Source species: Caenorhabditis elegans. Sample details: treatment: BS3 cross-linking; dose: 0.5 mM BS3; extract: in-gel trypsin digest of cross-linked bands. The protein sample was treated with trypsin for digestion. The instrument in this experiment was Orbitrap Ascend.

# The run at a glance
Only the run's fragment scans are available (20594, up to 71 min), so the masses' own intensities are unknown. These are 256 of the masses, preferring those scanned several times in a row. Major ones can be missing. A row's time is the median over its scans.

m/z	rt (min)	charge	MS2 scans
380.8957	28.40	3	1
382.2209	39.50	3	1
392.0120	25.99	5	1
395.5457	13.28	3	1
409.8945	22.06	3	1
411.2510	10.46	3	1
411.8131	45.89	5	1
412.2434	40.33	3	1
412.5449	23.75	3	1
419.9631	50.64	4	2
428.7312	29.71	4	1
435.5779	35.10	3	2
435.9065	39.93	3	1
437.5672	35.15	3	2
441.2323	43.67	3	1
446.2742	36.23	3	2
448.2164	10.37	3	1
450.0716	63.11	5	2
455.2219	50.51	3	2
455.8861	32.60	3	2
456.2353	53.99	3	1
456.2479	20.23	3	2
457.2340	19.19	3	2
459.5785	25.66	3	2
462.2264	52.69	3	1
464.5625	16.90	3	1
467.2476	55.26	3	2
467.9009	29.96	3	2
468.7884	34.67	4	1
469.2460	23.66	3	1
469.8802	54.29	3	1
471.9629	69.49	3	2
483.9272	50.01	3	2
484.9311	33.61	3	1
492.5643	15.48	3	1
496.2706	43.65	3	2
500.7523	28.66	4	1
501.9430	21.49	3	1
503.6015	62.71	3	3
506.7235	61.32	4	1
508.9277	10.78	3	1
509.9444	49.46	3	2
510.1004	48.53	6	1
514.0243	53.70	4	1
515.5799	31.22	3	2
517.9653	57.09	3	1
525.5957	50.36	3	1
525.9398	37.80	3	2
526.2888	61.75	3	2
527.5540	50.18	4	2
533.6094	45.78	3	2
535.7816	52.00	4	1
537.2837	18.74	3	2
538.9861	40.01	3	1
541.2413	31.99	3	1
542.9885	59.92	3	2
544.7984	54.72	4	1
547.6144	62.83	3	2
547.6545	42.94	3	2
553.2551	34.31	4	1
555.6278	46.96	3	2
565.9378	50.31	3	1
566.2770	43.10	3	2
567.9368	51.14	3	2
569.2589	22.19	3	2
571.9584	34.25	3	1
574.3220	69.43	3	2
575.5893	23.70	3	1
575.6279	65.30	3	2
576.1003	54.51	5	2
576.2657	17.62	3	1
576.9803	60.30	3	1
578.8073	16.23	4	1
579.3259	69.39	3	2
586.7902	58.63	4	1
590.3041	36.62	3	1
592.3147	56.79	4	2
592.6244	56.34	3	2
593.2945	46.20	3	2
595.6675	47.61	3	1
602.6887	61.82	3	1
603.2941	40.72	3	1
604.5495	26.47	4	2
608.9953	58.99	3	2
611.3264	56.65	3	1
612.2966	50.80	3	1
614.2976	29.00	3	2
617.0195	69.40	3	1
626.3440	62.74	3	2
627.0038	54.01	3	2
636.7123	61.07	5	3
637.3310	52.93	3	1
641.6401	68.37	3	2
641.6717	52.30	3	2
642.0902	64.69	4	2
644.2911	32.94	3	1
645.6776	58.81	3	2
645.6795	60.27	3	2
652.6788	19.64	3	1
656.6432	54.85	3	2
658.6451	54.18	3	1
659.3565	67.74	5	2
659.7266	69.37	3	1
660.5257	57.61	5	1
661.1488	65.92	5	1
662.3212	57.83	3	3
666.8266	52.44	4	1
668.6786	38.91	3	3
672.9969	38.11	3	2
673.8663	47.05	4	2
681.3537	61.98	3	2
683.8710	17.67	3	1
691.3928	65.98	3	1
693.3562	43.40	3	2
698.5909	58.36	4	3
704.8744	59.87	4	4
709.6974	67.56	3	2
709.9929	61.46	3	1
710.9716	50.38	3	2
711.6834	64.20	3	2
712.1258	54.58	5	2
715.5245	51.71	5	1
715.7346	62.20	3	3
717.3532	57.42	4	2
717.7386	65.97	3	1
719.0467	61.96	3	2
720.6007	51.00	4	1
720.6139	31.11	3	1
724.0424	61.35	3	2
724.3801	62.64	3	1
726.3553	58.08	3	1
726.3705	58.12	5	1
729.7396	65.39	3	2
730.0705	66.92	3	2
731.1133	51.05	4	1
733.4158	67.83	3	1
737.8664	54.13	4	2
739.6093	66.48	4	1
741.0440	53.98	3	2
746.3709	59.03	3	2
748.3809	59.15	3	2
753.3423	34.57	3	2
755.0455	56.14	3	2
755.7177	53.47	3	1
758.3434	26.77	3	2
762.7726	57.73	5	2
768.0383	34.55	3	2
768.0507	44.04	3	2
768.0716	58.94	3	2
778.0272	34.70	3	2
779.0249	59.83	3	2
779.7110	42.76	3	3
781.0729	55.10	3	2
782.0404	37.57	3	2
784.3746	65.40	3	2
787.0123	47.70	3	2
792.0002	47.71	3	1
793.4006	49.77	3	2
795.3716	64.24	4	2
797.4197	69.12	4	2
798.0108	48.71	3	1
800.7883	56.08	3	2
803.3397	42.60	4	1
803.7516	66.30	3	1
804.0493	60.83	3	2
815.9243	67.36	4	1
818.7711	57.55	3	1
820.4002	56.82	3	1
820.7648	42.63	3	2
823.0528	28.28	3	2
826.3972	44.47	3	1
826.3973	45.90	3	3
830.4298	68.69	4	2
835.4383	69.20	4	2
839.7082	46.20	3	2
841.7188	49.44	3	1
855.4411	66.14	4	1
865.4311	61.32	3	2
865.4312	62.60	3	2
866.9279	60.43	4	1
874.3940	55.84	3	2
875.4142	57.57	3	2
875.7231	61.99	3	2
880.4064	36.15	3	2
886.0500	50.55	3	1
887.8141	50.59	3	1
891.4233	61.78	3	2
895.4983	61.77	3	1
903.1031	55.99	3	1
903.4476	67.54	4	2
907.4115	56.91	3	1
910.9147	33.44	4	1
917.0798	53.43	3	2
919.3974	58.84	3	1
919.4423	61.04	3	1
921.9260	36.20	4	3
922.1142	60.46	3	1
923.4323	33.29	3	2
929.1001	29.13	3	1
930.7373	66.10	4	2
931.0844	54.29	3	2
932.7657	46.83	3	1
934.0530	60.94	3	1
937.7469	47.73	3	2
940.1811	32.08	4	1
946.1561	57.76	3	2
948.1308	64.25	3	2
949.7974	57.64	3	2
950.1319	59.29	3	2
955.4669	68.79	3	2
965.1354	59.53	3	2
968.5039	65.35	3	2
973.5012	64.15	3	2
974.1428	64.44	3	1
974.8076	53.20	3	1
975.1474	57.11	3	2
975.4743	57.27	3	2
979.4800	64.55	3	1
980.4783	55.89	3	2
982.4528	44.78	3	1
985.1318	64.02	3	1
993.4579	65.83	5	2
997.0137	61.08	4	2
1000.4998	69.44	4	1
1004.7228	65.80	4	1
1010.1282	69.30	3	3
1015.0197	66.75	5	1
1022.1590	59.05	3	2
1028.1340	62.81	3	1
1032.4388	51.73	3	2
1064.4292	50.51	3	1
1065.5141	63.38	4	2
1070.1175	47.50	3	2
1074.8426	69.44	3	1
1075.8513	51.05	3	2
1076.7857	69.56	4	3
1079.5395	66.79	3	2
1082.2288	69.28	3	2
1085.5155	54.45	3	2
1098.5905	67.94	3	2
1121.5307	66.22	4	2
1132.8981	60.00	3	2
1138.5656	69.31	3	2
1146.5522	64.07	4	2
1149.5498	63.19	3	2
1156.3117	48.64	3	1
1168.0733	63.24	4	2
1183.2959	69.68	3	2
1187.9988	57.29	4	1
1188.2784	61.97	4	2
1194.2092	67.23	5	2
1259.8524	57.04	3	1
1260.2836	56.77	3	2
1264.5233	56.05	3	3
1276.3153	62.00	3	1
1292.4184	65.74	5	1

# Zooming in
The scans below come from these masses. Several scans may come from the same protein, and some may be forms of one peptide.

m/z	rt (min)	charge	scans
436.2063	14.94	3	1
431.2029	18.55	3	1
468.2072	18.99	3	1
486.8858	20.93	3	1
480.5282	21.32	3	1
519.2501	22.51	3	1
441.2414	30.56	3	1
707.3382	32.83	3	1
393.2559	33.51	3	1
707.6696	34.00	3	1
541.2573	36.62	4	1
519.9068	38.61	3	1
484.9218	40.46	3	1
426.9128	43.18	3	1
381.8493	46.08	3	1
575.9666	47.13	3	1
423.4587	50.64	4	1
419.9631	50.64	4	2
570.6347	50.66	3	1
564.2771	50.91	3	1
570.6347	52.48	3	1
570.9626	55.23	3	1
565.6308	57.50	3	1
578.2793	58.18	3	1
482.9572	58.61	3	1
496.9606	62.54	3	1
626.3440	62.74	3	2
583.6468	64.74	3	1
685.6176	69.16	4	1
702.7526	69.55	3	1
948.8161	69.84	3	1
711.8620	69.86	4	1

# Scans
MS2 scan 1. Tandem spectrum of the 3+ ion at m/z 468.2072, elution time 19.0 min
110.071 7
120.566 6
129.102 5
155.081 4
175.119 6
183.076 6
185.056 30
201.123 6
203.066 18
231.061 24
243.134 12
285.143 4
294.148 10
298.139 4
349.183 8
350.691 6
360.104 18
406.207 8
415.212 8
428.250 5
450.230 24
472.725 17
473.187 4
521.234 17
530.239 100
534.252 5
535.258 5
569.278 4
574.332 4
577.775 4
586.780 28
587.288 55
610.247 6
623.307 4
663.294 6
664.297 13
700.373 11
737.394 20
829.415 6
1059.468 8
Top candidate: DDIN[+0.9840]DEIHTSSR - confident
From: Condensin complex subunit capg-1 (capg-1, G5EFJ4)
Identified fragments:
110.071 → Imm-H
175.119 → y1
203.066 → a2
231.061 → b2
243.134 → EI internal
285.143 → y5-H2O^2
294.148 → y5^2
349.183 → y3
350.691 → y6^2
360.104 → N[+0.9840]DE internal
406.207 → y7-H2O^2
415.212 → y7^2
450.230 → y4
472.725 → y8^2
473.187 → IN[+0.9840]DE internal
521.234 → y9-H2O^2
530.239 → y9^2
569.278 → y5-H2O
577.775 → y10-H2O^2
586.780 → y10^2
587.288 → y5
700.373 → y6
829.415 → y7
1059.468 → y9

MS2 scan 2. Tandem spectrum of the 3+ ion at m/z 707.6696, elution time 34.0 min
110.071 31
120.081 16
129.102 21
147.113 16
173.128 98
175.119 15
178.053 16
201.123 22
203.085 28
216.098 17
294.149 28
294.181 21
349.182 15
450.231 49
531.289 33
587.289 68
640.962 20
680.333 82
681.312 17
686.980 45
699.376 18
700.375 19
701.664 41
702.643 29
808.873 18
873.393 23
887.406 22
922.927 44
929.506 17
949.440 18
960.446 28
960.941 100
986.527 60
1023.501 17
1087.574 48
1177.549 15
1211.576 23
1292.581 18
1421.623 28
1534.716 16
Against scan 1, this peptide measures about 718.39 Da heavier. The peaks in common include that scan's y1, y3, y4, y5, y5^2 and y6. Shifted by that mass: scan 1's b2 to 949.440 (b8 here).
Top candidate: TVFQSRDDIN[+0.9840]DEIHTSSR - fairly confident
From: Condensin complex subunit capg-1 (capg-1, G5EFJ4)
Identified fragments:
110.071 → Imm-H
120.081 → Imm-F
173.128 → a2
175.119 → y1
201.123 → b2
216.098 → QS internal
294.149 → y5^2
349.182 → y3
450.231 → y4
587.289 → y5
640.962 → y16^3
700.375 → y6
701.664 → precursor-H2O^3
887.406 → y15^2
949.440 → b8
960.941 → y16^2
1177.549 → b10
1292.581 → b11
1421.623 → b12
1534.716 → b13

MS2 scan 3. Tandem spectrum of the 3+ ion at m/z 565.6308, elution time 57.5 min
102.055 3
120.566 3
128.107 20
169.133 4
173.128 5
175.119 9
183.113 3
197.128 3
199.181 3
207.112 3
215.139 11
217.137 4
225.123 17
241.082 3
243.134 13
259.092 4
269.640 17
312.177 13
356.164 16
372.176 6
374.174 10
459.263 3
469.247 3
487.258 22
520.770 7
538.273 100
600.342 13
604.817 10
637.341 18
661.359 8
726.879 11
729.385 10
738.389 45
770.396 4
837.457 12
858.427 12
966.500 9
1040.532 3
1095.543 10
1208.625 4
Top candidate: [+42.0106]-LSMIIEEVTVPEHR - fairly confident
From: Condensin complex subunit capg-1 (capg-1, G5EFJ4)
Identified fragments:
102.055 → Imm-E
128.107 → a1
169.133 → VP-CO internal
175.119 → y1
197.128 → VP internal
215.139 → a2
225.123 → b2-H2O
241.082 → EE-H2O internal
243.134 → b2
259.092 → EE internal
269.640 → y4^2
312.177 → y2
356.164 → b3-H2O
372.176 → IEE internal
374.174 → b3
459.263 → a4
469.247 → b4-H2O
487.258 → b4
538.273 → y4
600.342 → b5
604.817 → y10^2
637.341 → y5
661.359 → y11^2
726.879 → y12^2
729.385 → b6
738.389 → y6
770.396 → y13^2
837.457 → y7
858.427 → b7
966.500 → y8
1040.532 → b9-H2O
1095.543 → y9
1208.625 → y10

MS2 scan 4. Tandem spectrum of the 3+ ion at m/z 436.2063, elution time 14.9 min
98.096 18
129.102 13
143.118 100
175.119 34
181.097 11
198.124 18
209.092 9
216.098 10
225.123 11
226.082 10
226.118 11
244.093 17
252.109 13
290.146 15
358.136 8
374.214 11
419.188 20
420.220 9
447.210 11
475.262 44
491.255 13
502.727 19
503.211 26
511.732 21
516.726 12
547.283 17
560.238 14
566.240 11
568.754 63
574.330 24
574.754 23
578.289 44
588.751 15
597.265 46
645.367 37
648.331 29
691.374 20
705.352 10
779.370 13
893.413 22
Top candidate: [+57.0215]-INENMTKEDR - leaning
From: Condensin complex subunit capg-1 (capg-1, G5EFJ4), if the peptide is right
Identified fragments:
143.118 → a1
175.119 → y1
216.098 → NE-CO internal
226.082 → NE-H2O internal
244.093 → NE internal
290.146 → y2
358.136 → NEN internal
419.188 → y3
447.210 → y7^2
502.727 → y8-H2O^2
511.732 → y8^2
547.283 → y4
560.238 → y9-NH3^2
568.754 → y9^2
648.331 → y5
779.370 → y6
893.413 → y7

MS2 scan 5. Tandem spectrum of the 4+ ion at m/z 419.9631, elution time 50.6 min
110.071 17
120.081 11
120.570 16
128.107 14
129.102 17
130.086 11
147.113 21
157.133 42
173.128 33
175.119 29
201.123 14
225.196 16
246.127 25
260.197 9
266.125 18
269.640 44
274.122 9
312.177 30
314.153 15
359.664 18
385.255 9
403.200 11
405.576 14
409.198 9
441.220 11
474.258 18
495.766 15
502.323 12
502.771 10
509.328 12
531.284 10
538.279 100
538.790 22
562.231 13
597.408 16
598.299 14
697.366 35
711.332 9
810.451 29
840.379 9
Compared with scan 3, this peptide measures about 18.05 Da lighter. The peaks in common include scan 3's y1, y2 and y4^2. Moved by the same mass: that scan's b6 to 711.332, b7 to 840.379.
Top candidate: LSMIIEEVTVPEHR + an aluminium ion in place of three protons (+23.958 Da) (site open) - fairly confident
From: Condensin complex subunit capg-1 (capg-1, G5EFJ4)
Identified fragments:
110.071 → Imm-H
173.128 → a2
175.119 → y1
201.123 → b2
269.640 → y4^2
312.177 → y2
314.153 → b3-H2O
441.220 → y3
711.332 → b6
840.379 → b7

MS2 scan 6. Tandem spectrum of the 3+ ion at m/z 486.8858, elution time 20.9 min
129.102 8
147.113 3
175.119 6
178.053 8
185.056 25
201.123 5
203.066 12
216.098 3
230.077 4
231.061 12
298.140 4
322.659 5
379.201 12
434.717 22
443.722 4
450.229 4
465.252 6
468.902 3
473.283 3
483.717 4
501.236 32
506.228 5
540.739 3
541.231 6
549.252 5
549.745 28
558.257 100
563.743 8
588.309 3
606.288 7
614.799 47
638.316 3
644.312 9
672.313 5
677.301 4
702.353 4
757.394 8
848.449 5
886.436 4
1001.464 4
Relative to scan 1, this peptide measures about 56.04 Da heavier. Recurring here: that scan's b2, y1 and y4. Shifted by that mass, divided by the ion's charge: that scan's y9^2 to 558.257, y10^2 to 614.799.
Top candidate: DDINDEIH[+57.0215]TSSR - fairly confident
From: Condensin complex subunit capg-1 (capg-1, G5EFJ4)
Identified fragments:
175.119 → y1
203.066 → a2
230.077 → ND internal
231.061 → b2
322.659 → y5^2
379.201 → y6^2
434.717 → y7-H2O^2
443.722 → y7^2
450.229 → y4
501.236 → y8^2
549.252 → y9-H2O^2
549.745 → y9-NH3^2
558.257 → y9^2
606.288 → y10-NH3^2
614.799 → y10^2
644.312 → y5
672.313 → y11^2
757.394 → y6
886.436 → y7
1001.464 → y8

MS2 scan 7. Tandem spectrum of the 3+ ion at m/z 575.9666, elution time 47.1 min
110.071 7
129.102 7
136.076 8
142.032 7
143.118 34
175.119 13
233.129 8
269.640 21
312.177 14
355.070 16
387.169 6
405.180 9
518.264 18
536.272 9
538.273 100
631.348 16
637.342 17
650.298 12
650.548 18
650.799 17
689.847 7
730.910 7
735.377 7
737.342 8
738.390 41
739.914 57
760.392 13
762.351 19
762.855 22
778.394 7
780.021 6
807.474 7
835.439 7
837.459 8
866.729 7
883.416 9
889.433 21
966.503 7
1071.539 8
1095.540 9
Relative to scan 3, the neutral mass is about 31.01 Da heavier. Shared peaks include scan 3's y2, y4, y4^2, y5, y6, y7, y8 and y9. Shifted by that mass: scan 3's b3 to 405.180, b4 to 518.264, b5 to 631.348, b6 to 760.392, b7 to 889.433.
Top candidate: [+57.0215]-LSM[+15.9949]IIEEVTVPEHR - fairly confident
From: Condensin complex subunit capg-1 (capg-1, G5EFJ4)
Identified fragments:
110.071 → Imm-H
143.118 → a1
175.119 → y1
269.640 → y4^2
312.177 → y2
387.169 → b3-H2O
405.180 → b3
518.264 → b4
538.273 → y4
631.348 → b5
637.342 → y5
738.390 → y6
760.392 → b6
778.394 → y13^2
837.459 → y7
889.433 → b7
966.503 → y8
1071.539 → b9-H2O
1095.540 → y9

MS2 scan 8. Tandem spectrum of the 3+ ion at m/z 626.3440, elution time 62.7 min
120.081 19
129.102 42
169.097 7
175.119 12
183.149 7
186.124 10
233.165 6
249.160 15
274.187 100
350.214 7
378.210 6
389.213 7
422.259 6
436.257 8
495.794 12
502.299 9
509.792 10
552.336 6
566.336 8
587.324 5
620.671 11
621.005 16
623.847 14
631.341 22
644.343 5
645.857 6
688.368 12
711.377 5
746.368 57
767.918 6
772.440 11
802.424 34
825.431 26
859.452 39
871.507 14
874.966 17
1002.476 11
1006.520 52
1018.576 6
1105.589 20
Top candidate: KVDLMK[+57.0215]VFLDEIDVR - fairly confident
From: Condensin complex subunit capg-1 (capg-1, G5EFJ4)
Identified fragments:
120.081 → Imm-F
175.119 → y1
274.187 → y2
378.210 → b6-NH3^2
389.213 → y3
436.257 → b7^2
502.299 → y4
509.792 → b8^2
566.336 → b9^2
587.324 → b5
620.671 → precursor-NH3^3
621.005 → precursor-NH3^3 M+1
623.847 → b10^2
631.341 → y5
645.857 → y10^2
688.368 → b11^2
711.377 → y11^2
746.368 → y6
767.918 → y12^2
772.440 → b6
802.424 → b13^2
825.431 → y13^2
859.452 → y7
871.507 → b7
874.966 → y14^2
1006.520 → y8
1018.576 → b8
1105.589 → y9

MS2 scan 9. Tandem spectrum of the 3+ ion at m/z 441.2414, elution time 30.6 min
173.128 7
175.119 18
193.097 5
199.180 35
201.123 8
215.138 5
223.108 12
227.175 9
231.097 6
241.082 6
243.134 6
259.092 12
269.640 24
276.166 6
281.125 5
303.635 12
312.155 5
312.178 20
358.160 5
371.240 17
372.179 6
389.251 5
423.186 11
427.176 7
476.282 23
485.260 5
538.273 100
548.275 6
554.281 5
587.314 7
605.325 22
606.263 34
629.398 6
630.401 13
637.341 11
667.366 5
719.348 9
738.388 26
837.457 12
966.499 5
Compared with scan 5, the neutral mass is about 355.12 Da lighter. Shared peaks include scan 5's y1, y2 and y4^2. Shifted by that mass: scan 5's b7 to 485.260 (b4 here).
Top candidate: IIEEVTVPEHR - confident
From: Condensin complex subunit capg-1 (capg-1, G5EFJ4)
Identified fragments:
173.128 → VT-CO internal
175.119 → y1
199.180 → a2
201.123 → VT internal
215.138 → IE-CO internal
227.175 → b2
231.097 → EE-CO internal
241.082 → EE-H2O internal
243.134 → IE internal
259.092 → EE internal
269.640 → y4^2
312.178 → y2
358.160 → EEV internal
372.179 → IEE internal
485.260 → b4
538.273 → y4
548.275 → y9^2
637.341 → y5
667.366 → b6-H2O
738.388 → y6
837.457 → y7
966.499 → y8

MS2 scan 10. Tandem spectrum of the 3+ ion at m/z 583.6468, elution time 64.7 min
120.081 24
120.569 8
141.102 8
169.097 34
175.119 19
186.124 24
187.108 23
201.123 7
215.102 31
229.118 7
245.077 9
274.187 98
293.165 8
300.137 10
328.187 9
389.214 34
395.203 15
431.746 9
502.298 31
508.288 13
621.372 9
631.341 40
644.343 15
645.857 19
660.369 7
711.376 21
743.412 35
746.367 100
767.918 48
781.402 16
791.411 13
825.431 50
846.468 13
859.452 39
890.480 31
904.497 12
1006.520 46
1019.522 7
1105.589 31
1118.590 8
Relative to scan 8, the neutral mass is about 128.09 Da lighter. Shared peaks include that scan's y6, y7, y8, y9, y10^2, y11^2, y12^2 and y13^2. Shifted by that mass: that scan's b6 to 644.343 (b5 here), b7 to 743.412 (b6 here), b8 to 890.480 (b7 here).
Top candidate: VDLMK[+57.0215]VFLDEIDVR - fairly confident
From: Condensin complex subunit capg-1 (capg-1, G5EFJ4)
Identified fragments:
120.081 → Imm-F
175.119 → y1
187.108 → a2
201.123 → DL-CO internal
215.102 → b2
229.118 → DL internal
245.077 → DE internal
274.187 → y2
328.187 → b3
389.214 → y3
502.298 → y4
631.341 → y5
644.343 → b5
645.857 → y10^2
711.376 → y11^2
743.412 → b6
746.367 → y6
767.918 → y12^2
825.431 → y13^2
859.452 → y7
890.480 → b7
1006.520 → y8
1105.589 → y9
1118.590 → b9

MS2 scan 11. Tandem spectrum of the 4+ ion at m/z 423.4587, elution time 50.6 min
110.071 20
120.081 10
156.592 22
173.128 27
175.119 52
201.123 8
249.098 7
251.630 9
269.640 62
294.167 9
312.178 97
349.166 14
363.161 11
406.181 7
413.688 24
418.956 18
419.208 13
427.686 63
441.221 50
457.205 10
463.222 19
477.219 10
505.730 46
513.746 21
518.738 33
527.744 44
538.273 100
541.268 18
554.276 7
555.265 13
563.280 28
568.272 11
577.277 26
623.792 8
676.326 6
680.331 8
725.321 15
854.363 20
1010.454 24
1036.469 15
Relative to scan 3, this peptide measures about 4.06 Da lighter. Shared peaks include that scan's y1, y2, y4 and y4^2. Moved by the same mass: that scan's b6 to 725.321, b7 to 854.363.
Top candidate: LSMIIEEVTVPEHR plus a calcium ion in place of two protons (+37.947 Da), site not determined - fairly confident
From: Condensin complex subunit capg-1 (capg-1, G5EFJ4)
Identified fragments:
110.071 → Imm-H
156.592 → y2^2
173.128 → a2
175.119 → y1
201.123 → b2
269.640 → y4^2
294.167 → y2-H2O
312.178 → y2
418.956 → precursor-H2O^4
419.208 → precursor-H2O^4 M+1
441.221 → y3
538.273 → y4
623.792 → y10^2
680.331 → y11^2
725.321 → b6
854.363 → b7
1036.469 → b9-H2O

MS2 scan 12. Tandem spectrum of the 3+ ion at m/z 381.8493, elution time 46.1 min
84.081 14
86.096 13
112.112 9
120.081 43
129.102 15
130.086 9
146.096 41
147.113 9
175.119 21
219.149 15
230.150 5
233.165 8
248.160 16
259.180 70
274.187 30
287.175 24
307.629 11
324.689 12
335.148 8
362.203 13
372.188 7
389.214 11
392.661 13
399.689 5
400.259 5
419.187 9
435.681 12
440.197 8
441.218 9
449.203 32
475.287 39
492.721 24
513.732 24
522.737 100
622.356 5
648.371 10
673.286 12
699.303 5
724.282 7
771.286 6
Relative to scan 10, this peptide measures about 605.39 Da lighter. Shared peaks include scan 10's y1, y2 and y3. Moved by the same mass, divided by the ion's charge: scan 10's y13^2 to 522.737 (y8^2 here).
Top candidate: VFLDEIDVR with a calcium ion in place of two protons (+37.947 Da) (unlocalised) - fairly confident
From: Condensin complex subunit capg-1 (capg-1, G5EFJ4)
Identified fragments:
86.096 → Imm-L/I
120.081 → Imm-F
175.119 → y1
219.149 → a2
274.187 → y2
335.148 → y5^2
372.188 → y3-NH3
389.214 → y3
392.661 → y6^2
440.197 → y7-H2O^2
449.203 → y7^2
513.732 → y8-H2O^2
522.737 → y8^2

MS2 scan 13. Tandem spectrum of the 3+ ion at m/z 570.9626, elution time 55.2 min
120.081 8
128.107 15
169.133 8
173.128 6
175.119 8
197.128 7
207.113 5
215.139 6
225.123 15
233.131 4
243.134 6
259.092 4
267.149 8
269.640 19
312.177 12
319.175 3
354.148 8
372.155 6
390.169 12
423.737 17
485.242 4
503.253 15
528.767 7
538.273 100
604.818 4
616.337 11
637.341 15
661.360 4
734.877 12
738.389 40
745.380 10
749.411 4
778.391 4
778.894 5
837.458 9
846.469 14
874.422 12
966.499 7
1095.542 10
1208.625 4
Against scan 7, the neutral mass is about 15.01 Da lighter. Shared peaks include that scan's y4, y4^2, y5, y6, y7, y8, y9 and y13^2. Shifted by that mass: that scan's b3 to 390.169, b4 to 503.253, b5 to 616.337, b6 to 745.380, b7 to 874.422.
Top candidate: [+42.0106]-LSM[+15.9949]IIEEVTVPEHR - fairly confident
From: Condensin complex subunit capg-1 (capg-1, G5EFJ4)
Identified fragments:
128.107 → a1
169.133 → VP-CO internal
175.119 → y1
197.128 → VP internal
215.139 → a2
225.123 → b2-H2O
243.134 → b2
259.092 → EE internal
269.640 → y4^2
312.177 → y2
319.175 → y5^2
372.155 → b3-H2O
390.169 → b3
485.242 → b4-H2O
503.253 → b4
538.273 → y4
604.818 → y10^2
616.337 → b5
637.341 → y5
661.360 → y11^2
734.877 → y12^2
738.389 → y6
745.380 → b6
778.391 → y13^2
778.894 → y13^2 M+1
837.458 → y7
874.422 → b7
966.499 → y8
1095.542 → y9
1208.625 → y10

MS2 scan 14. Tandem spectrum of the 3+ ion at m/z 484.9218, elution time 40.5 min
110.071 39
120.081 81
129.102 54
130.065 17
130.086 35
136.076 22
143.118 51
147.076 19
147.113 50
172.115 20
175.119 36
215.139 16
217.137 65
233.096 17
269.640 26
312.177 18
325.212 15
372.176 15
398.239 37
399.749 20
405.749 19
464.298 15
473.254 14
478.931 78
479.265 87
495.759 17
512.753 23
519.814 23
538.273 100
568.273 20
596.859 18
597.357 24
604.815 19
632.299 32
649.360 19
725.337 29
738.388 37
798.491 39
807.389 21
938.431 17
Compared with scan 9, this peptide measures about 131.04 Da heavier. Recurring here: that scan's y1, y2, y4, y4^2 and y6.
Top candidate: MIIEEVTVPEHR - fairly confident
From: Condensin complex subunit capg-1 (capg-1, G5EFJ4)
Identified fragments:
110.071 → Imm-H
175.119 → y1
217.137 → a2
269.640 → y4^2
312.177 → y2
372.176 → IEE internal
538.273 → y4
604.815 → y10^2
738.388 → y6

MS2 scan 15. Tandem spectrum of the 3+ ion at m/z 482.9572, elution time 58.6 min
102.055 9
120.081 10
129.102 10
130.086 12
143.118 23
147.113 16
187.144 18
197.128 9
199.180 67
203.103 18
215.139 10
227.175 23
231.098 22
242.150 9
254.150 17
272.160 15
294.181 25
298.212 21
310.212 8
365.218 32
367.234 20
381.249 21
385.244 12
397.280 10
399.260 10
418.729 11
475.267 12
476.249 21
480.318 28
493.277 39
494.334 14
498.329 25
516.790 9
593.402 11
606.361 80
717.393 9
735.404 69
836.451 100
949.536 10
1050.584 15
Top candidate: LIAVTITEIQAFK - confident
From: Condensin complex subunit capg-1 (capg-1, G5EFJ4)
Identified fragments:
102.055 → Imm-E
120.081 → Imm-F
129.102 → y1-H2O
130.086 → y1-NH3
147.113 → y1
187.144 → TI-CO internal
197.128 → TI-H2O internal
199.180 → a2
203.103 → TE-CO internal
215.139 → TI internal
227.175 → b2
231.098 → TE internal
242.150 → IQ internal
254.150 → AVT-H2O internal
272.160 → AVT internal
294.181 → y2
298.212 → b3
365.218 → y3
385.244 → IAVT internal
397.280 → b4
418.729 → y7^2
475.267 → y8^2
476.249 → y4-NH3
480.318 → b5-H2O
493.277 → y4
498.329 → b5
516.790 → y9-H2O^2
593.402 → b6-H2O
606.361 → y5
717.393 → y6-H2O
735.404 → y6
836.451 → y7
949.536 → y8
1050.584 → y9

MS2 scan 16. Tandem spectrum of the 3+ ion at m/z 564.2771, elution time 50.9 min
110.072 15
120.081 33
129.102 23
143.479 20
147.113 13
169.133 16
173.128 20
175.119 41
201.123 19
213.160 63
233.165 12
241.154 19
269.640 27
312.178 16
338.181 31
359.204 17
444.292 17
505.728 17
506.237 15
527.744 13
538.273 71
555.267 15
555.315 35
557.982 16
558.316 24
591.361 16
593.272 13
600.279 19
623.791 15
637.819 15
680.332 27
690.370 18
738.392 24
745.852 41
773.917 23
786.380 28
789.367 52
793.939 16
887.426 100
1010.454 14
The same neutral mass as scan 11, at another charge and at about the same time. Shared peaks include that scan's b2, y1, y2, y4, y4^2, y10^2 and y11^2.
Top candidate: LSMIIEEVTVPEHR and a calcium ion in place of two protons (+37.947 Da), position not fixed by the fragments - fairly confident
From: Condensin complex subunit capg-1 (capg-1, G5EFJ4)
Identified fragments:
110.072 → Imm-H
173.128 → a2
175.119 → y1
201.123 → b2
269.640 → y4^2
312.178 → y2
538.273 → y4
623.791 → y10^2
680.332 → y11^2
738.392 → y6
745.852 → y12^2
789.367 → y13^2

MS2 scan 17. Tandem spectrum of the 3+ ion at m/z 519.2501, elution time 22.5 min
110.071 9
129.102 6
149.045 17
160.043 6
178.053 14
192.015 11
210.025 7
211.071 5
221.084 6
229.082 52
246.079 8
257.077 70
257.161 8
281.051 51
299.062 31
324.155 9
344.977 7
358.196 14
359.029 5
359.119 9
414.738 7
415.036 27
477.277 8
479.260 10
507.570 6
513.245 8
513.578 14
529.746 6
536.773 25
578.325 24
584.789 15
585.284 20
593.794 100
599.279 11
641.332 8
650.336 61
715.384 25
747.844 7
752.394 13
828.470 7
Top candidate: [+26.0157]-DDINDEIHTSSRK - leaning
From: Condensin complex subunit capg-1 (capg-1, G5EFJ4), if the peptide is right
Identified fragments:
110.071 → Imm-H
129.102 → y1-H2O
229.082 → a2
257.077 → b2
358.196 → y6^2
359.119 → NDE internal
414.738 → y7^2
477.277 → y4
479.260 → y8^2
513.245 → precursor-H2O^3
513.578 → precursor-NH3^3
536.773 → y9^2
578.325 → y5
584.789 → y10-H2O^2
585.284 → y10-NH3^2
593.794 → y10^2
641.332 → y11-H2O^2
650.336 → y11^2
715.384 → y6
828.470 → y7

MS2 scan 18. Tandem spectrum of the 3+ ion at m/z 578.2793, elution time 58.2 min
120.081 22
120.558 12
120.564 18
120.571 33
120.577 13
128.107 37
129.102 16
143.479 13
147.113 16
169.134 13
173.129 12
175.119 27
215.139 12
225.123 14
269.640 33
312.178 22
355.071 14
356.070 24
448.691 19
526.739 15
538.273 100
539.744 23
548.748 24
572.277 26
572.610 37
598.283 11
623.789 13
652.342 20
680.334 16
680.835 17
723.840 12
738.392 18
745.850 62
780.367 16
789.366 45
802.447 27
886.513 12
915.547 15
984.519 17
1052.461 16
Top candidate: no peptide assigned

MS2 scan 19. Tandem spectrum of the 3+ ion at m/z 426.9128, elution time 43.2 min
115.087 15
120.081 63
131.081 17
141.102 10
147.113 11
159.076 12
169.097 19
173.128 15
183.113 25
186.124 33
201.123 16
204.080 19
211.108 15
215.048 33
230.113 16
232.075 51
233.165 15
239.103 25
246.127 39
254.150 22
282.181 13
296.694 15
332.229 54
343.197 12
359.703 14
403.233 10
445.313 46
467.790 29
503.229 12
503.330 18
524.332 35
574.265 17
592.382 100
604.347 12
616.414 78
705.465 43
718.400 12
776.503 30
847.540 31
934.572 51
Top candidate: AC[+57.0215]ISAALFIK[+57.0215]K - leaning; alternatively AC[+57.0215]ISAALFIKK[+57.0215] - doubtful
The doubt is over which residue is modified.
From: Condensin complex subunit capg-1 (capg-1, G5EFJ4)
Identified fragments for the first candidate:
120.081 → Imm-F
131.081 → SA-CO internal
147.113 → y1
159.076 → SA internal
173.128 → IS-CO internal
183.113 → IS-H2O internal
201.123 → IS internal
204.080 → a2
230.113 → SAA internal
232.075 → b2
296.694 → y4^2
332.229 → y2
343.197 → ISAA internal
403.233 → y10^3
445.313 → y3
467.790 → y8^2
503.229 → b5
524.332 → y9^2
574.265 → b6
592.382 → y4
604.347 → y10^2
705.465 → y5
776.503 → y6
847.540 → y7
934.572 → y8

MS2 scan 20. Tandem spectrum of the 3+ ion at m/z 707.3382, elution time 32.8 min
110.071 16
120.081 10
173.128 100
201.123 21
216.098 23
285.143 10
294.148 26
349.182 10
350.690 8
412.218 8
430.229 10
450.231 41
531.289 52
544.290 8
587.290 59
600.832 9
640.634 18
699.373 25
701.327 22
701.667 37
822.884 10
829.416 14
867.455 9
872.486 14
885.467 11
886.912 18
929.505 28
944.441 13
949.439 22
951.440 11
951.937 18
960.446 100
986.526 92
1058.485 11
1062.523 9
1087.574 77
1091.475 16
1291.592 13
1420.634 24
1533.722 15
Relative to scan 2, the neutral mass is about 0.99 Da lighter. Recurring here: that scan's b2, b8, y3, y4, y5 and y5^2. Shifted by that mass, divided by the ion's charge: that scan's b11 to 1291.592, b12 to 1420.634, b13 to 1533.722, y15^2 to 886.912, y16^2 to 960.446.
Top candidate: TVFQSRDDINDEIHTSSR - confident
From: Condensin complex subunit capg-1 (capg-1, G5EFJ4)
Identified fragments:
110.071 → Imm-H
120.081 → Imm-F
173.128 → a2
201.123 → b2
216.098 → QS internal
285.143 → y5-H2O^2
294.148 → y5^2
349.182 → y3
350.690 → y6^2
450.231 → y4
587.290 → y5
640.634 → y16^3
701.667 → precursor-NH3^3
822.884 → y14^2
829.416 → y7
886.912 → y15^2
944.441 → y8
949.439 → b8
951.440 → y16-H2O^2
951.937 → y16-NH3^2
960.446 → y16^2
1058.485 → y9
1062.523 → b9
1291.592 → b11
1420.634 → b12
1533.722 → b13

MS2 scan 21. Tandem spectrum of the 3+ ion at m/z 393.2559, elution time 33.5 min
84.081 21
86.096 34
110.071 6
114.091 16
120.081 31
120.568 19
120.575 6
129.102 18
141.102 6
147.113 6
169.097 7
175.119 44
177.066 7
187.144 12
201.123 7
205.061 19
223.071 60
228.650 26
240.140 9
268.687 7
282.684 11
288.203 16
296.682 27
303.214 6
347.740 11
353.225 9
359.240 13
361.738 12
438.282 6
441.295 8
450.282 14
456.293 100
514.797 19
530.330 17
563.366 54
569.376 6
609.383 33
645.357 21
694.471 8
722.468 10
Top candidate: [+57.0215]-IRGPKLPALR - tentative; alternatively IRGPK[+57.0215]LPALR - doubtful
The doubt is over which residue is modified.
From: Condensin complex subunit capg-1 (capg-1, G5EFJ4), if the peptide is right
Identified fragments for the first candidate:
84.081 → Imm-K-NH3
86.096 → Imm-L/I
141.102 → PA-CO internal
169.097 → PA internal
175.119 → y1
228.650 → y4^2
288.203 → y2
296.682 → b5-NH3^2
353.225 → b6-NH3^2
359.240 → y3
361.738 → b6^2
438.282 → y4-H2O
456.293 → y4
569.376 → y5
609.383 → b5
694.471 → a6
722.468 → b6

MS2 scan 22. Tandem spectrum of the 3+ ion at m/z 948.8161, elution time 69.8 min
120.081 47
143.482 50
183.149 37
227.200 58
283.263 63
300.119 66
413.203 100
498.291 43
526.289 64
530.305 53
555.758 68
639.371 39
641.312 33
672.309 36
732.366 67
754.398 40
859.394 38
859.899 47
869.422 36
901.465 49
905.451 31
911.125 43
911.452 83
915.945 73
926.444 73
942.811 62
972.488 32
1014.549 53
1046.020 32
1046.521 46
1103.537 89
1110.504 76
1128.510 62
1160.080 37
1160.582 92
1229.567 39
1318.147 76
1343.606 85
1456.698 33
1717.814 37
Top candidate: LPSDLLDFIINFINTW[+15.9949]GHSDNVAAR - fairly confident
From: Condensin complex subunit capg-1 (capg-1, G5EFJ4)
Identified fragments:
120.081 → Imm-F
183.149 → a2
300.119 → PSD internal
413.203 → b4
498.291 → a5
526.289 → b5
530.305 → y5
555.758 → y10-H2O^2
639.371 → b6
641.312 → PSDLLD internal
672.309 → y12^2
732.366 → y7
754.398 → b7
869.422 → y8
901.465 → b8
911.125 → y24^3
911.452 → y24^3 M+1
915.945 → y16^2
926.444 → y9
942.811 → precursor-H2O^3
972.488 → y17^2
1014.549 → b9
1046.020 → y18^2
1046.521 → y18^2 M+1
1103.537 → y19^2
1110.504 → y10-H2O
1128.510 → y10
1160.080 → y20^2
1160.582 → y20^2 M+1
1229.567 → y11
1343.606 → y12
1456.698 → y13
1717.814 → y15

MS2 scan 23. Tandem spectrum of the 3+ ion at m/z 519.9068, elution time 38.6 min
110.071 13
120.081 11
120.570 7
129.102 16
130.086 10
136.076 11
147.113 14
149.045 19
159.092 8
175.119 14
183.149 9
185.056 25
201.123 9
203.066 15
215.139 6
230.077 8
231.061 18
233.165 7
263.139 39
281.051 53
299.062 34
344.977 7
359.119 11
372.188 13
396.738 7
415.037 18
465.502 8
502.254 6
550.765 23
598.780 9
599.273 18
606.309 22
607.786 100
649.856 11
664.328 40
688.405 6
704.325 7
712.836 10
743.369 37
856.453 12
Top candidate: DDINDEIHTS[+27.9949]SRK - doubtful; alternatively DDINDEIHTSS[+27.9949]RK - doubtful; alternatively DDINDEIHT[+27.9949]SSRK - doubtful
The doubt is over which residue is modified.
From: Condensin complex subunit capg-1 (capg-1, G5EFJ4)
Identified fragments for the first candidate:
110.071 → Imm-H
129.102 → y1-H2O
130.086 → y1-NH3
147.113 → y1
203.066 → a2
231.061 → b2
372.188 → y6^2
550.765 → y9^2
598.780 → y10-H2O^2
599.273 → y10-NH3^2
606.309 → y5
607.786 → y10^2
664.328 → y11^2
712.836 → y12-H2O^2
743.369 → y6
856.453 → y7

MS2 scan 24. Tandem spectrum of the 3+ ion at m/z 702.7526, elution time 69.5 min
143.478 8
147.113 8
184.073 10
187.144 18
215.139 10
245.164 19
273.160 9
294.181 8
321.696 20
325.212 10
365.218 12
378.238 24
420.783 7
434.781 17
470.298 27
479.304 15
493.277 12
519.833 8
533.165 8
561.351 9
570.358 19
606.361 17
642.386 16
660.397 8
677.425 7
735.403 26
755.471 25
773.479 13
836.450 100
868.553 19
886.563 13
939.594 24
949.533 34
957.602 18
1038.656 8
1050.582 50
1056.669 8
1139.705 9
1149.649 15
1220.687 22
Top candidate: ARVFK[+58.0055]LIAVTITEIQAFK - doubtful
From: Condensin complex subunit capg-1 (capg-1, G5EFJ4), if the peptide is right
Identified fragments:
147.113 → y1
187.144 → TI-CO internal
215.139 → TI internal
294.181 → y2
365.218 → y3
493.277 → y4
606.361 → y5
735.403 → y6
836.450 → y7
949.533 → y8
1050.582 → y9
1149.649 → y10
1220.687 → y11

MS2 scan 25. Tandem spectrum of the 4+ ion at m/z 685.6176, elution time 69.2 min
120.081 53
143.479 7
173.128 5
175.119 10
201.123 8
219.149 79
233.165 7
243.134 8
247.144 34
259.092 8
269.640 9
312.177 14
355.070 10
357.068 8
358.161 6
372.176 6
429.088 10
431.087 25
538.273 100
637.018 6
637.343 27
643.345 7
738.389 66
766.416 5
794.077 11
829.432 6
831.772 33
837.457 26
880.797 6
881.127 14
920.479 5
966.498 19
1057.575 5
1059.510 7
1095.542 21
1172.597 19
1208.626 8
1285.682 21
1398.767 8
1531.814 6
Compared with scan 14, this peptide measures about 1286.70 Da heavier. The peaks in common include that scan's y1, y2, y4, y4^2 and y6.
Top candidate: VFLDEIDVRLSMIIEEVTVPEHR - confident
From: Condensin complex subunit capg-1 (capg-1, G5EFJ4)
Identified fragments:
120.081 → Imm-F
173.128 → LS-CO internal
175.119 → y1
201.123 → LS internal
219.149 → a2
243.134 → EI internal
247.144 → b2
259.092 → EE internal
269.640 → y4^2
312.177 → y2
358.161 → LDE internal
372.176 → IEE internal
538.273 → y4
637.343 → y5
738.389 → y6
766.416 → b13^2
794.077 → y20^3
831.772 → y21^3
837.457 → y7
880.797 → y22^3
881.127 → y22^3 M+1
966.498 → y8
1095.542 → y9
1208.626 → y10
1531.814 → b13

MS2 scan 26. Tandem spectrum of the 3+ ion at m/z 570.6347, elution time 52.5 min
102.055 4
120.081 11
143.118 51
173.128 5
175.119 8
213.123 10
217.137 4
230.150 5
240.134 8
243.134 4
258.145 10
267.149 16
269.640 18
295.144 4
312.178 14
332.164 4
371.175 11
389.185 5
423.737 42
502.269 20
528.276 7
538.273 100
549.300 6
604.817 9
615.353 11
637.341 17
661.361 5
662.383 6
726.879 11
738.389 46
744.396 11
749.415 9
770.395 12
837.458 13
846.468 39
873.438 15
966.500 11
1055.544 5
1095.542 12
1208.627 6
Relative to scan 3, the neutral mass is about 15.01 Da heavier. The peaks in common include scan 3's y7, y8, y9, y10, y10^2, y11^2, y12^2 and y13^2. Moved by the same mass: that scan's b2 to 258.145, b3 to 389.185, b4 to 502.269, b5 to 615.353, b6 to 744.396.
Top candidate: [+57.0215]-LSMIIEEVTVPEHR - fairly confident
From: Condensin complex subunit capg-1 (capg-1, G5EFJ4)
Identified fragments:
102.055 → Imm-E
143.118 → a1
175.119 → y1
230.150 → a2
240.134 → b2-H2O
243.134 → IE internal
258.145 → b2
269.640 → y4^2
312.178 → y2
332.164 → SMI internal
371.175 → b3-H2O
389.185 → b3
502.269 → b4
538.273 → y4
604.817 → y10^2
615.353 → b5
637.341 → y5
661.361 → y11^2
726.879 → y12^2
738.389 → y6
744.396 → b6
770.395 → y13^2
837.458 → y7
873.438 → b7
966.500 → y8
1055.544 → b9-H2O
1095.542 → y9
1208.627 → y10

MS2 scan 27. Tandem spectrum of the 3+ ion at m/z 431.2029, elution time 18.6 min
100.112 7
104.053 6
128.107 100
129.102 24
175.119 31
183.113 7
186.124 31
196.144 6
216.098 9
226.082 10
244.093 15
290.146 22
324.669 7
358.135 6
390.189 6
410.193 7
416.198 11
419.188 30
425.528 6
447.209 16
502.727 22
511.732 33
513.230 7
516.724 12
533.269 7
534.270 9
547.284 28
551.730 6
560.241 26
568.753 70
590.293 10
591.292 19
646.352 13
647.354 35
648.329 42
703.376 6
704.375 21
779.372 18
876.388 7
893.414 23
Top candidate: [+42.0106]-INENMTKEDR - fairly confident
From: Condensin complex subunit capg-1 (capg-1, G5EFJ4)
Identified fragments:
104.053 → Imm-M
128.107 → a1
175.119 → y1
216.098 → NE-CO internal
226.082 → NE-H2O internal
244.093 → NE internal
290.146 → y2
324.669 → y5^2
358.135 → NEN internal
390.189 → y6^2
419.188 → y3
425.528 → precursor-NH3^3
447.209 → y7^2
502.727 → y8-H2O^2
511.732 → y8^2
513.230 → b4
547.284 → y4
560.241 → y9-NH3^2
568.753 → y9^2
648.329 → y5
779.372 → y6
876.388 → y7-NH3
893.414 → y7

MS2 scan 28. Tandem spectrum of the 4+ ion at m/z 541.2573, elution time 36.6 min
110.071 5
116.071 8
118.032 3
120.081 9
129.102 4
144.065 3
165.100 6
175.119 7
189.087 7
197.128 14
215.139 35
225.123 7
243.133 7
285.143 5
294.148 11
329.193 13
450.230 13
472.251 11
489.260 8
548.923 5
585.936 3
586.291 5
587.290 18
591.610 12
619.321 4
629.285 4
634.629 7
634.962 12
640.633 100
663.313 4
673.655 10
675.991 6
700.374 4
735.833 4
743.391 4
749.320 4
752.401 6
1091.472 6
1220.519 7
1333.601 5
Against scan 20, this peptide measures about 42.01 Da heavier. The peaks in common include that scan's y4, y5, y5^2 and y16^3. Shifted by that mass: scan 20's b2 to 243.133, b11 to 1333.601.
Top candidate: [+42.0106]-TVFQSRDDINDEIHTSSR - fairly confident
From: Condensin complex subunit capg-1 (capg-1, G5EFJ4)
Identified fragments:
110.071 → Imm-H
116.071 → a1
120.081 → Imm-F
144.065 → b1
175.119 → y1
189.087 → TS internal
215.139 → a2
225.123 → b2-H2O
243.133 → b2
285.143 → y5-H2O^2
294.148 → y5^2
450.230 → y4
548.923 → y14^3
586.291 → y10^2
587.290 → y5
591.610 → y15^3
640.633 → y16^3
673.655 → y17^3
700.374 → y6
1333.601 → b11

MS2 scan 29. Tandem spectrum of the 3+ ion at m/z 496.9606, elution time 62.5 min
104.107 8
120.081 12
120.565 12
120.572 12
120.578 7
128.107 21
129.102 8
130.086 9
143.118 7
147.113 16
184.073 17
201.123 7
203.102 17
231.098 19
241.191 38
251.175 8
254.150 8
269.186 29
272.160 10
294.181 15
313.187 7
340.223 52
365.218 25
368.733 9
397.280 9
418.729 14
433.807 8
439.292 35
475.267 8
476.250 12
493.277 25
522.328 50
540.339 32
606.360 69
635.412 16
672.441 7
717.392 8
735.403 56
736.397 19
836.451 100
Relative to scan 15, the neutral mass is about 42.01 Da heavier. Recurring here: scan 15's y2, y3, y4, y5, y6, y7, y7^2 and y8^2. Shifted by that mass: that scan's b2 to 269.186, b3 to 340.223, b4 to 439.292, b5 to 540.339.
Top candidate: [+42.0106]-LIAVTITEIQAFK - fairly confident
From: Condensin complex subunit capg-1 (capg-1, G5EFJ4)
Identified fragments:
120.081 → Imm-F
128.107 → a1
129.102 → y1-H2O
130.086 → y1-NH3
147.113 → y1
201.123 → VT internal
203.102 → TE-CO internal
231.098 → TE internal
241.191 → a2
251.175 → b2-H2O
254.150 → AVT-H2O internal
269.186 → b2
272.160 → AVT internal
294.181 → y2
313.187 → IQA internal
340.223 → b3
365.218 → y3
418.729 → y7^2
439.292 → b4
475.267 → y8^2
476.250 → y4-NH3
493.277 → y4
522.328 → b5-H2O
540.339 → b5
606.360 → y5
635.412 → b6-H2O
717.392 → y6-H2O
735.403 → y6
836.451 → y7

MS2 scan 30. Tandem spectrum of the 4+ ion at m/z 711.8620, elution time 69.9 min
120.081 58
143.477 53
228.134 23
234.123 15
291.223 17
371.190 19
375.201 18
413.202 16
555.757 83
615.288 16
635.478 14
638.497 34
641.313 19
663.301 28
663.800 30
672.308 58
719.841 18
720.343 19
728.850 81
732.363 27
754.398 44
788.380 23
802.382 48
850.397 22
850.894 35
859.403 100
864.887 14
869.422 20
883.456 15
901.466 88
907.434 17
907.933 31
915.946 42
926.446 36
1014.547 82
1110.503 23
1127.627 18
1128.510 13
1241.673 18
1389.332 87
Same neutral mass as scan 22, in a different charge state and at about the same time. Shared peaks include that scan's b8, b9, y7, y8, y9, y10, y12^2 and y16^2.
Top candidate: LPSDLLDFIINFINTW[+15.9949]GHSDNVAAR - fairly confident
From: Condensin complex subunit capg-1 (capg-1, G5EFJ4)
Identified fragments:
120.081 → Imm-F
228.134 → IN internal
375.201 → INF internal
413.202 → b4
555.757 → y10-H2O^2
615.288 → y11^2
641.313 → PSDLLD internal
663.301 → y12-H2O^2
663.800 → y12-NH3^2
672.308 → y12^2
719.841 → y13-H2O^2
720.343 → y13-NH3^2
728.850 → y13^2
732.363 → y7
754.398 → b7
802.382 → y14^2
850.397 → y15-H2O^2
850.894 → y15-NH3^2
859.403 → y15^2
869.422 → y8
883.456 → b8-H2O
901.466 → b8
907.434 → y16-NH3^2
907.933 → y16-NH3^2 M+1
915.946 → y16^2
926.446 → y9
1014.547 → b9
1110.503 → y10-H2O
1127.627 → b10
1128.510 → y10
1241.673 → b11

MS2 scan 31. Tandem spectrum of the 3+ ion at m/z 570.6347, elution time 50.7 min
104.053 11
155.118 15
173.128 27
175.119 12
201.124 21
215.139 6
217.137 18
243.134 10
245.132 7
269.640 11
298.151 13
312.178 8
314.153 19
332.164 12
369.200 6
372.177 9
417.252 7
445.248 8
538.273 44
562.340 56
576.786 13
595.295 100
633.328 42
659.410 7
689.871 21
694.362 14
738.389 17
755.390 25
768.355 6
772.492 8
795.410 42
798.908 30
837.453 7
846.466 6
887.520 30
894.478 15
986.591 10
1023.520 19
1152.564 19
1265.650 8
Top candidate: LSMIIEEVTVPEH[+57.0215]R - tentative; alternatively LSMIIEEVTVPE[+57.0215]HR - doubtful
The doubt is over which residue is modified.
From: Condensin complex subunit capg-1 (capg-1, G5EFJ4), if the peptide is right
Identified fragments for the first candidate:
104.053 → Imm-M
173.128 → a2
175.119 → y1
201.124 → b2
215.139 → IE-CO internal
217.137 → MI-CO internal
243.134 → IE internal
245.132 → MI internal
298.151 → y4^2
314.153 → b3-H2O
332.164 → b3
369.200 → y2
372.177 → IEE internal
417.252 → a4
445.248 → b4
576.786 → y9^2
595.295 → y4
633.328 → y10^2
689.871 → y11^2
694.362 → y5
755.390 → y12^2
795.410 → y6
798.908 → y13^2
894.478 → y7
1023.520 → y8
1152.564 → y9
1265.650 → y10

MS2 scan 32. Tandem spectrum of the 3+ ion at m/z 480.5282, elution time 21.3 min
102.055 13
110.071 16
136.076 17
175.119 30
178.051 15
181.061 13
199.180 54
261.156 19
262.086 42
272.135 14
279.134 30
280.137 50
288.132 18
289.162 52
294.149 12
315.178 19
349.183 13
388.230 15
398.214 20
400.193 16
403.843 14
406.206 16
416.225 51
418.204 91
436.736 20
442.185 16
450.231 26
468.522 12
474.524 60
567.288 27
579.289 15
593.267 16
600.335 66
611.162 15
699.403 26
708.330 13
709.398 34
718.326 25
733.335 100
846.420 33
Top candidate: DDINDEIHTSSR with a calcium ion in place of two protons (+37.947 Da) (unlocalised) - tentative
From: Condensin complex subunit capg-1 (capg-1, G5EFJ4), if the peptide is right
Identified fragments:
102.055 → Imm-E
110.071 → Imm-H
175.119 → y1
294.149 → y5^2
349.183 → y3
403.843 → y10^3
406.206 → y7-H2O^2
442.185 → y11^3
450.231 → y4
474.524 → precursor-H2O^3
611.162 → b5

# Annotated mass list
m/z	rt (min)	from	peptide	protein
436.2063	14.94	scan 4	[+57.0215]-INENMTKEDR (uncertain)	capg-1, if the peptide is right
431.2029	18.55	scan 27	[+42.0106]-INENMTKEDR	capg-1
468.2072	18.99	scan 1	DDIN[+0.9840]DEIHTSSR	capg-1
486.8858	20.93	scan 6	DDINDEIH[+57.0215]TSSR	capg-1
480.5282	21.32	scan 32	DDINDEIHTSSR with a calcium ion in place of two protons (+37.947 Da) (unlocalised) (only a guess)	capg-1, if the peptide is right
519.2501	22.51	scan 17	[+26.0157]-DDINDEIHTSSRK (uncertain)	capg-1, if the peptide is right
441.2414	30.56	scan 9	IIEEVTVPEHR	capg-1
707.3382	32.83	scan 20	TVFQSRDDINDEIHTSSR	capg-1
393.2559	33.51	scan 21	[+57.0215]-IRGPKLPALR (only a guess)	capg-1, if the peptide is right
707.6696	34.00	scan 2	TVFQSRDDIN[+0.9840]DEIHTSSR	capg-1
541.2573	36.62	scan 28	[+42.0106]-TVFQSRDDINDEIHTSSR	capg-1
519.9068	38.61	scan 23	DDINDEIHTS[+27.9949]SRK (site uncertain)	capg-1
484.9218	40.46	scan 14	MIIEEVTVPEHR	capg-1
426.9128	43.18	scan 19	AC[+57.0215]ISAALFIK[+57.0215]K (site uncertain)	capg-1
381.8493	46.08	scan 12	VFLDEIDVR and a calcium ion in place of two protons (+37.947 Da), position not fixed by the fragments	capg-1
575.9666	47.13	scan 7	[+57.0215]-LSM[+15.9949]IIEEVTVPEHR	capg-1
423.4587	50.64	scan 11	LSMIIEEVTVPEHR + a calcium ion in place of two protons (+37.947 Da) (site open)	capg-1
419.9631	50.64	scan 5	LSMIIEEVTVPEHR with an aluminium ion in place of three protons (+23.958 Da) (unlocalised)	capg-1
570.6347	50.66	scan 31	LSMIIEEVTVPEH[+57.0215]R (only a guess)	capg-1, if the peptide is right
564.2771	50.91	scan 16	LSMIIEEVTVPEHR with a calcium ion in place of two protons (+37.947 Da); the site is not settled	capg-1
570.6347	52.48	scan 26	[+57.0215]-LSMIIEEVTVPEHR	capg-1
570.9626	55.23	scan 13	[+42.0106]-LSM[+15.9949]IIEEVTVPEHR	capg-1
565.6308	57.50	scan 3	[+42.0106]-LSMIIEEVTVPEHR	capg-1
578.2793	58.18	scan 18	unknown	-
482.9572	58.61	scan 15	LIAVTITEIQAFK	capg-1
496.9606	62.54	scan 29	[+42.0106]-LIAVTITEIQAFK	capg-1
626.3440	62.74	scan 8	KVDLMK[+57.0215]VFLDEIDVR	capg-1
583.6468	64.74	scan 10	VDLMK[+57.0215]VFLDEIDVR	capg-1
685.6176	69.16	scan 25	VFLDEIDVRLSMIIEEVTVPEHR	capg-1
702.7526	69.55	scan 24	ARVFK[+58.0055]LIAVTITEIQAFK (only a guess)	capg-1, if the peptide is right
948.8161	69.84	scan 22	LPSDLLDFIINFINTW[+15.9949]GHSDNVAAR	capg-1
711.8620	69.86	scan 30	LPSDLLDFIINFINTW[+15.9949]GHSDNVAAR	capg-1

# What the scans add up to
- Scans 1, 2, 3, 5, 6, 7, 8, 9, 10, 11, 12, 13, 14, 15, 16, 19, 20, 22, 23, 25, 26, 27, 28, 29 and 30: 14 peptides of Condensin complex subunit capg-1 (capg-1, G5EFJ4). These scans cover residues 64-84, 92-110, 125-153 and 159-196 of its 1153 residues. Scans 4, 17, 21, 24, 31 and 32 may belong here too.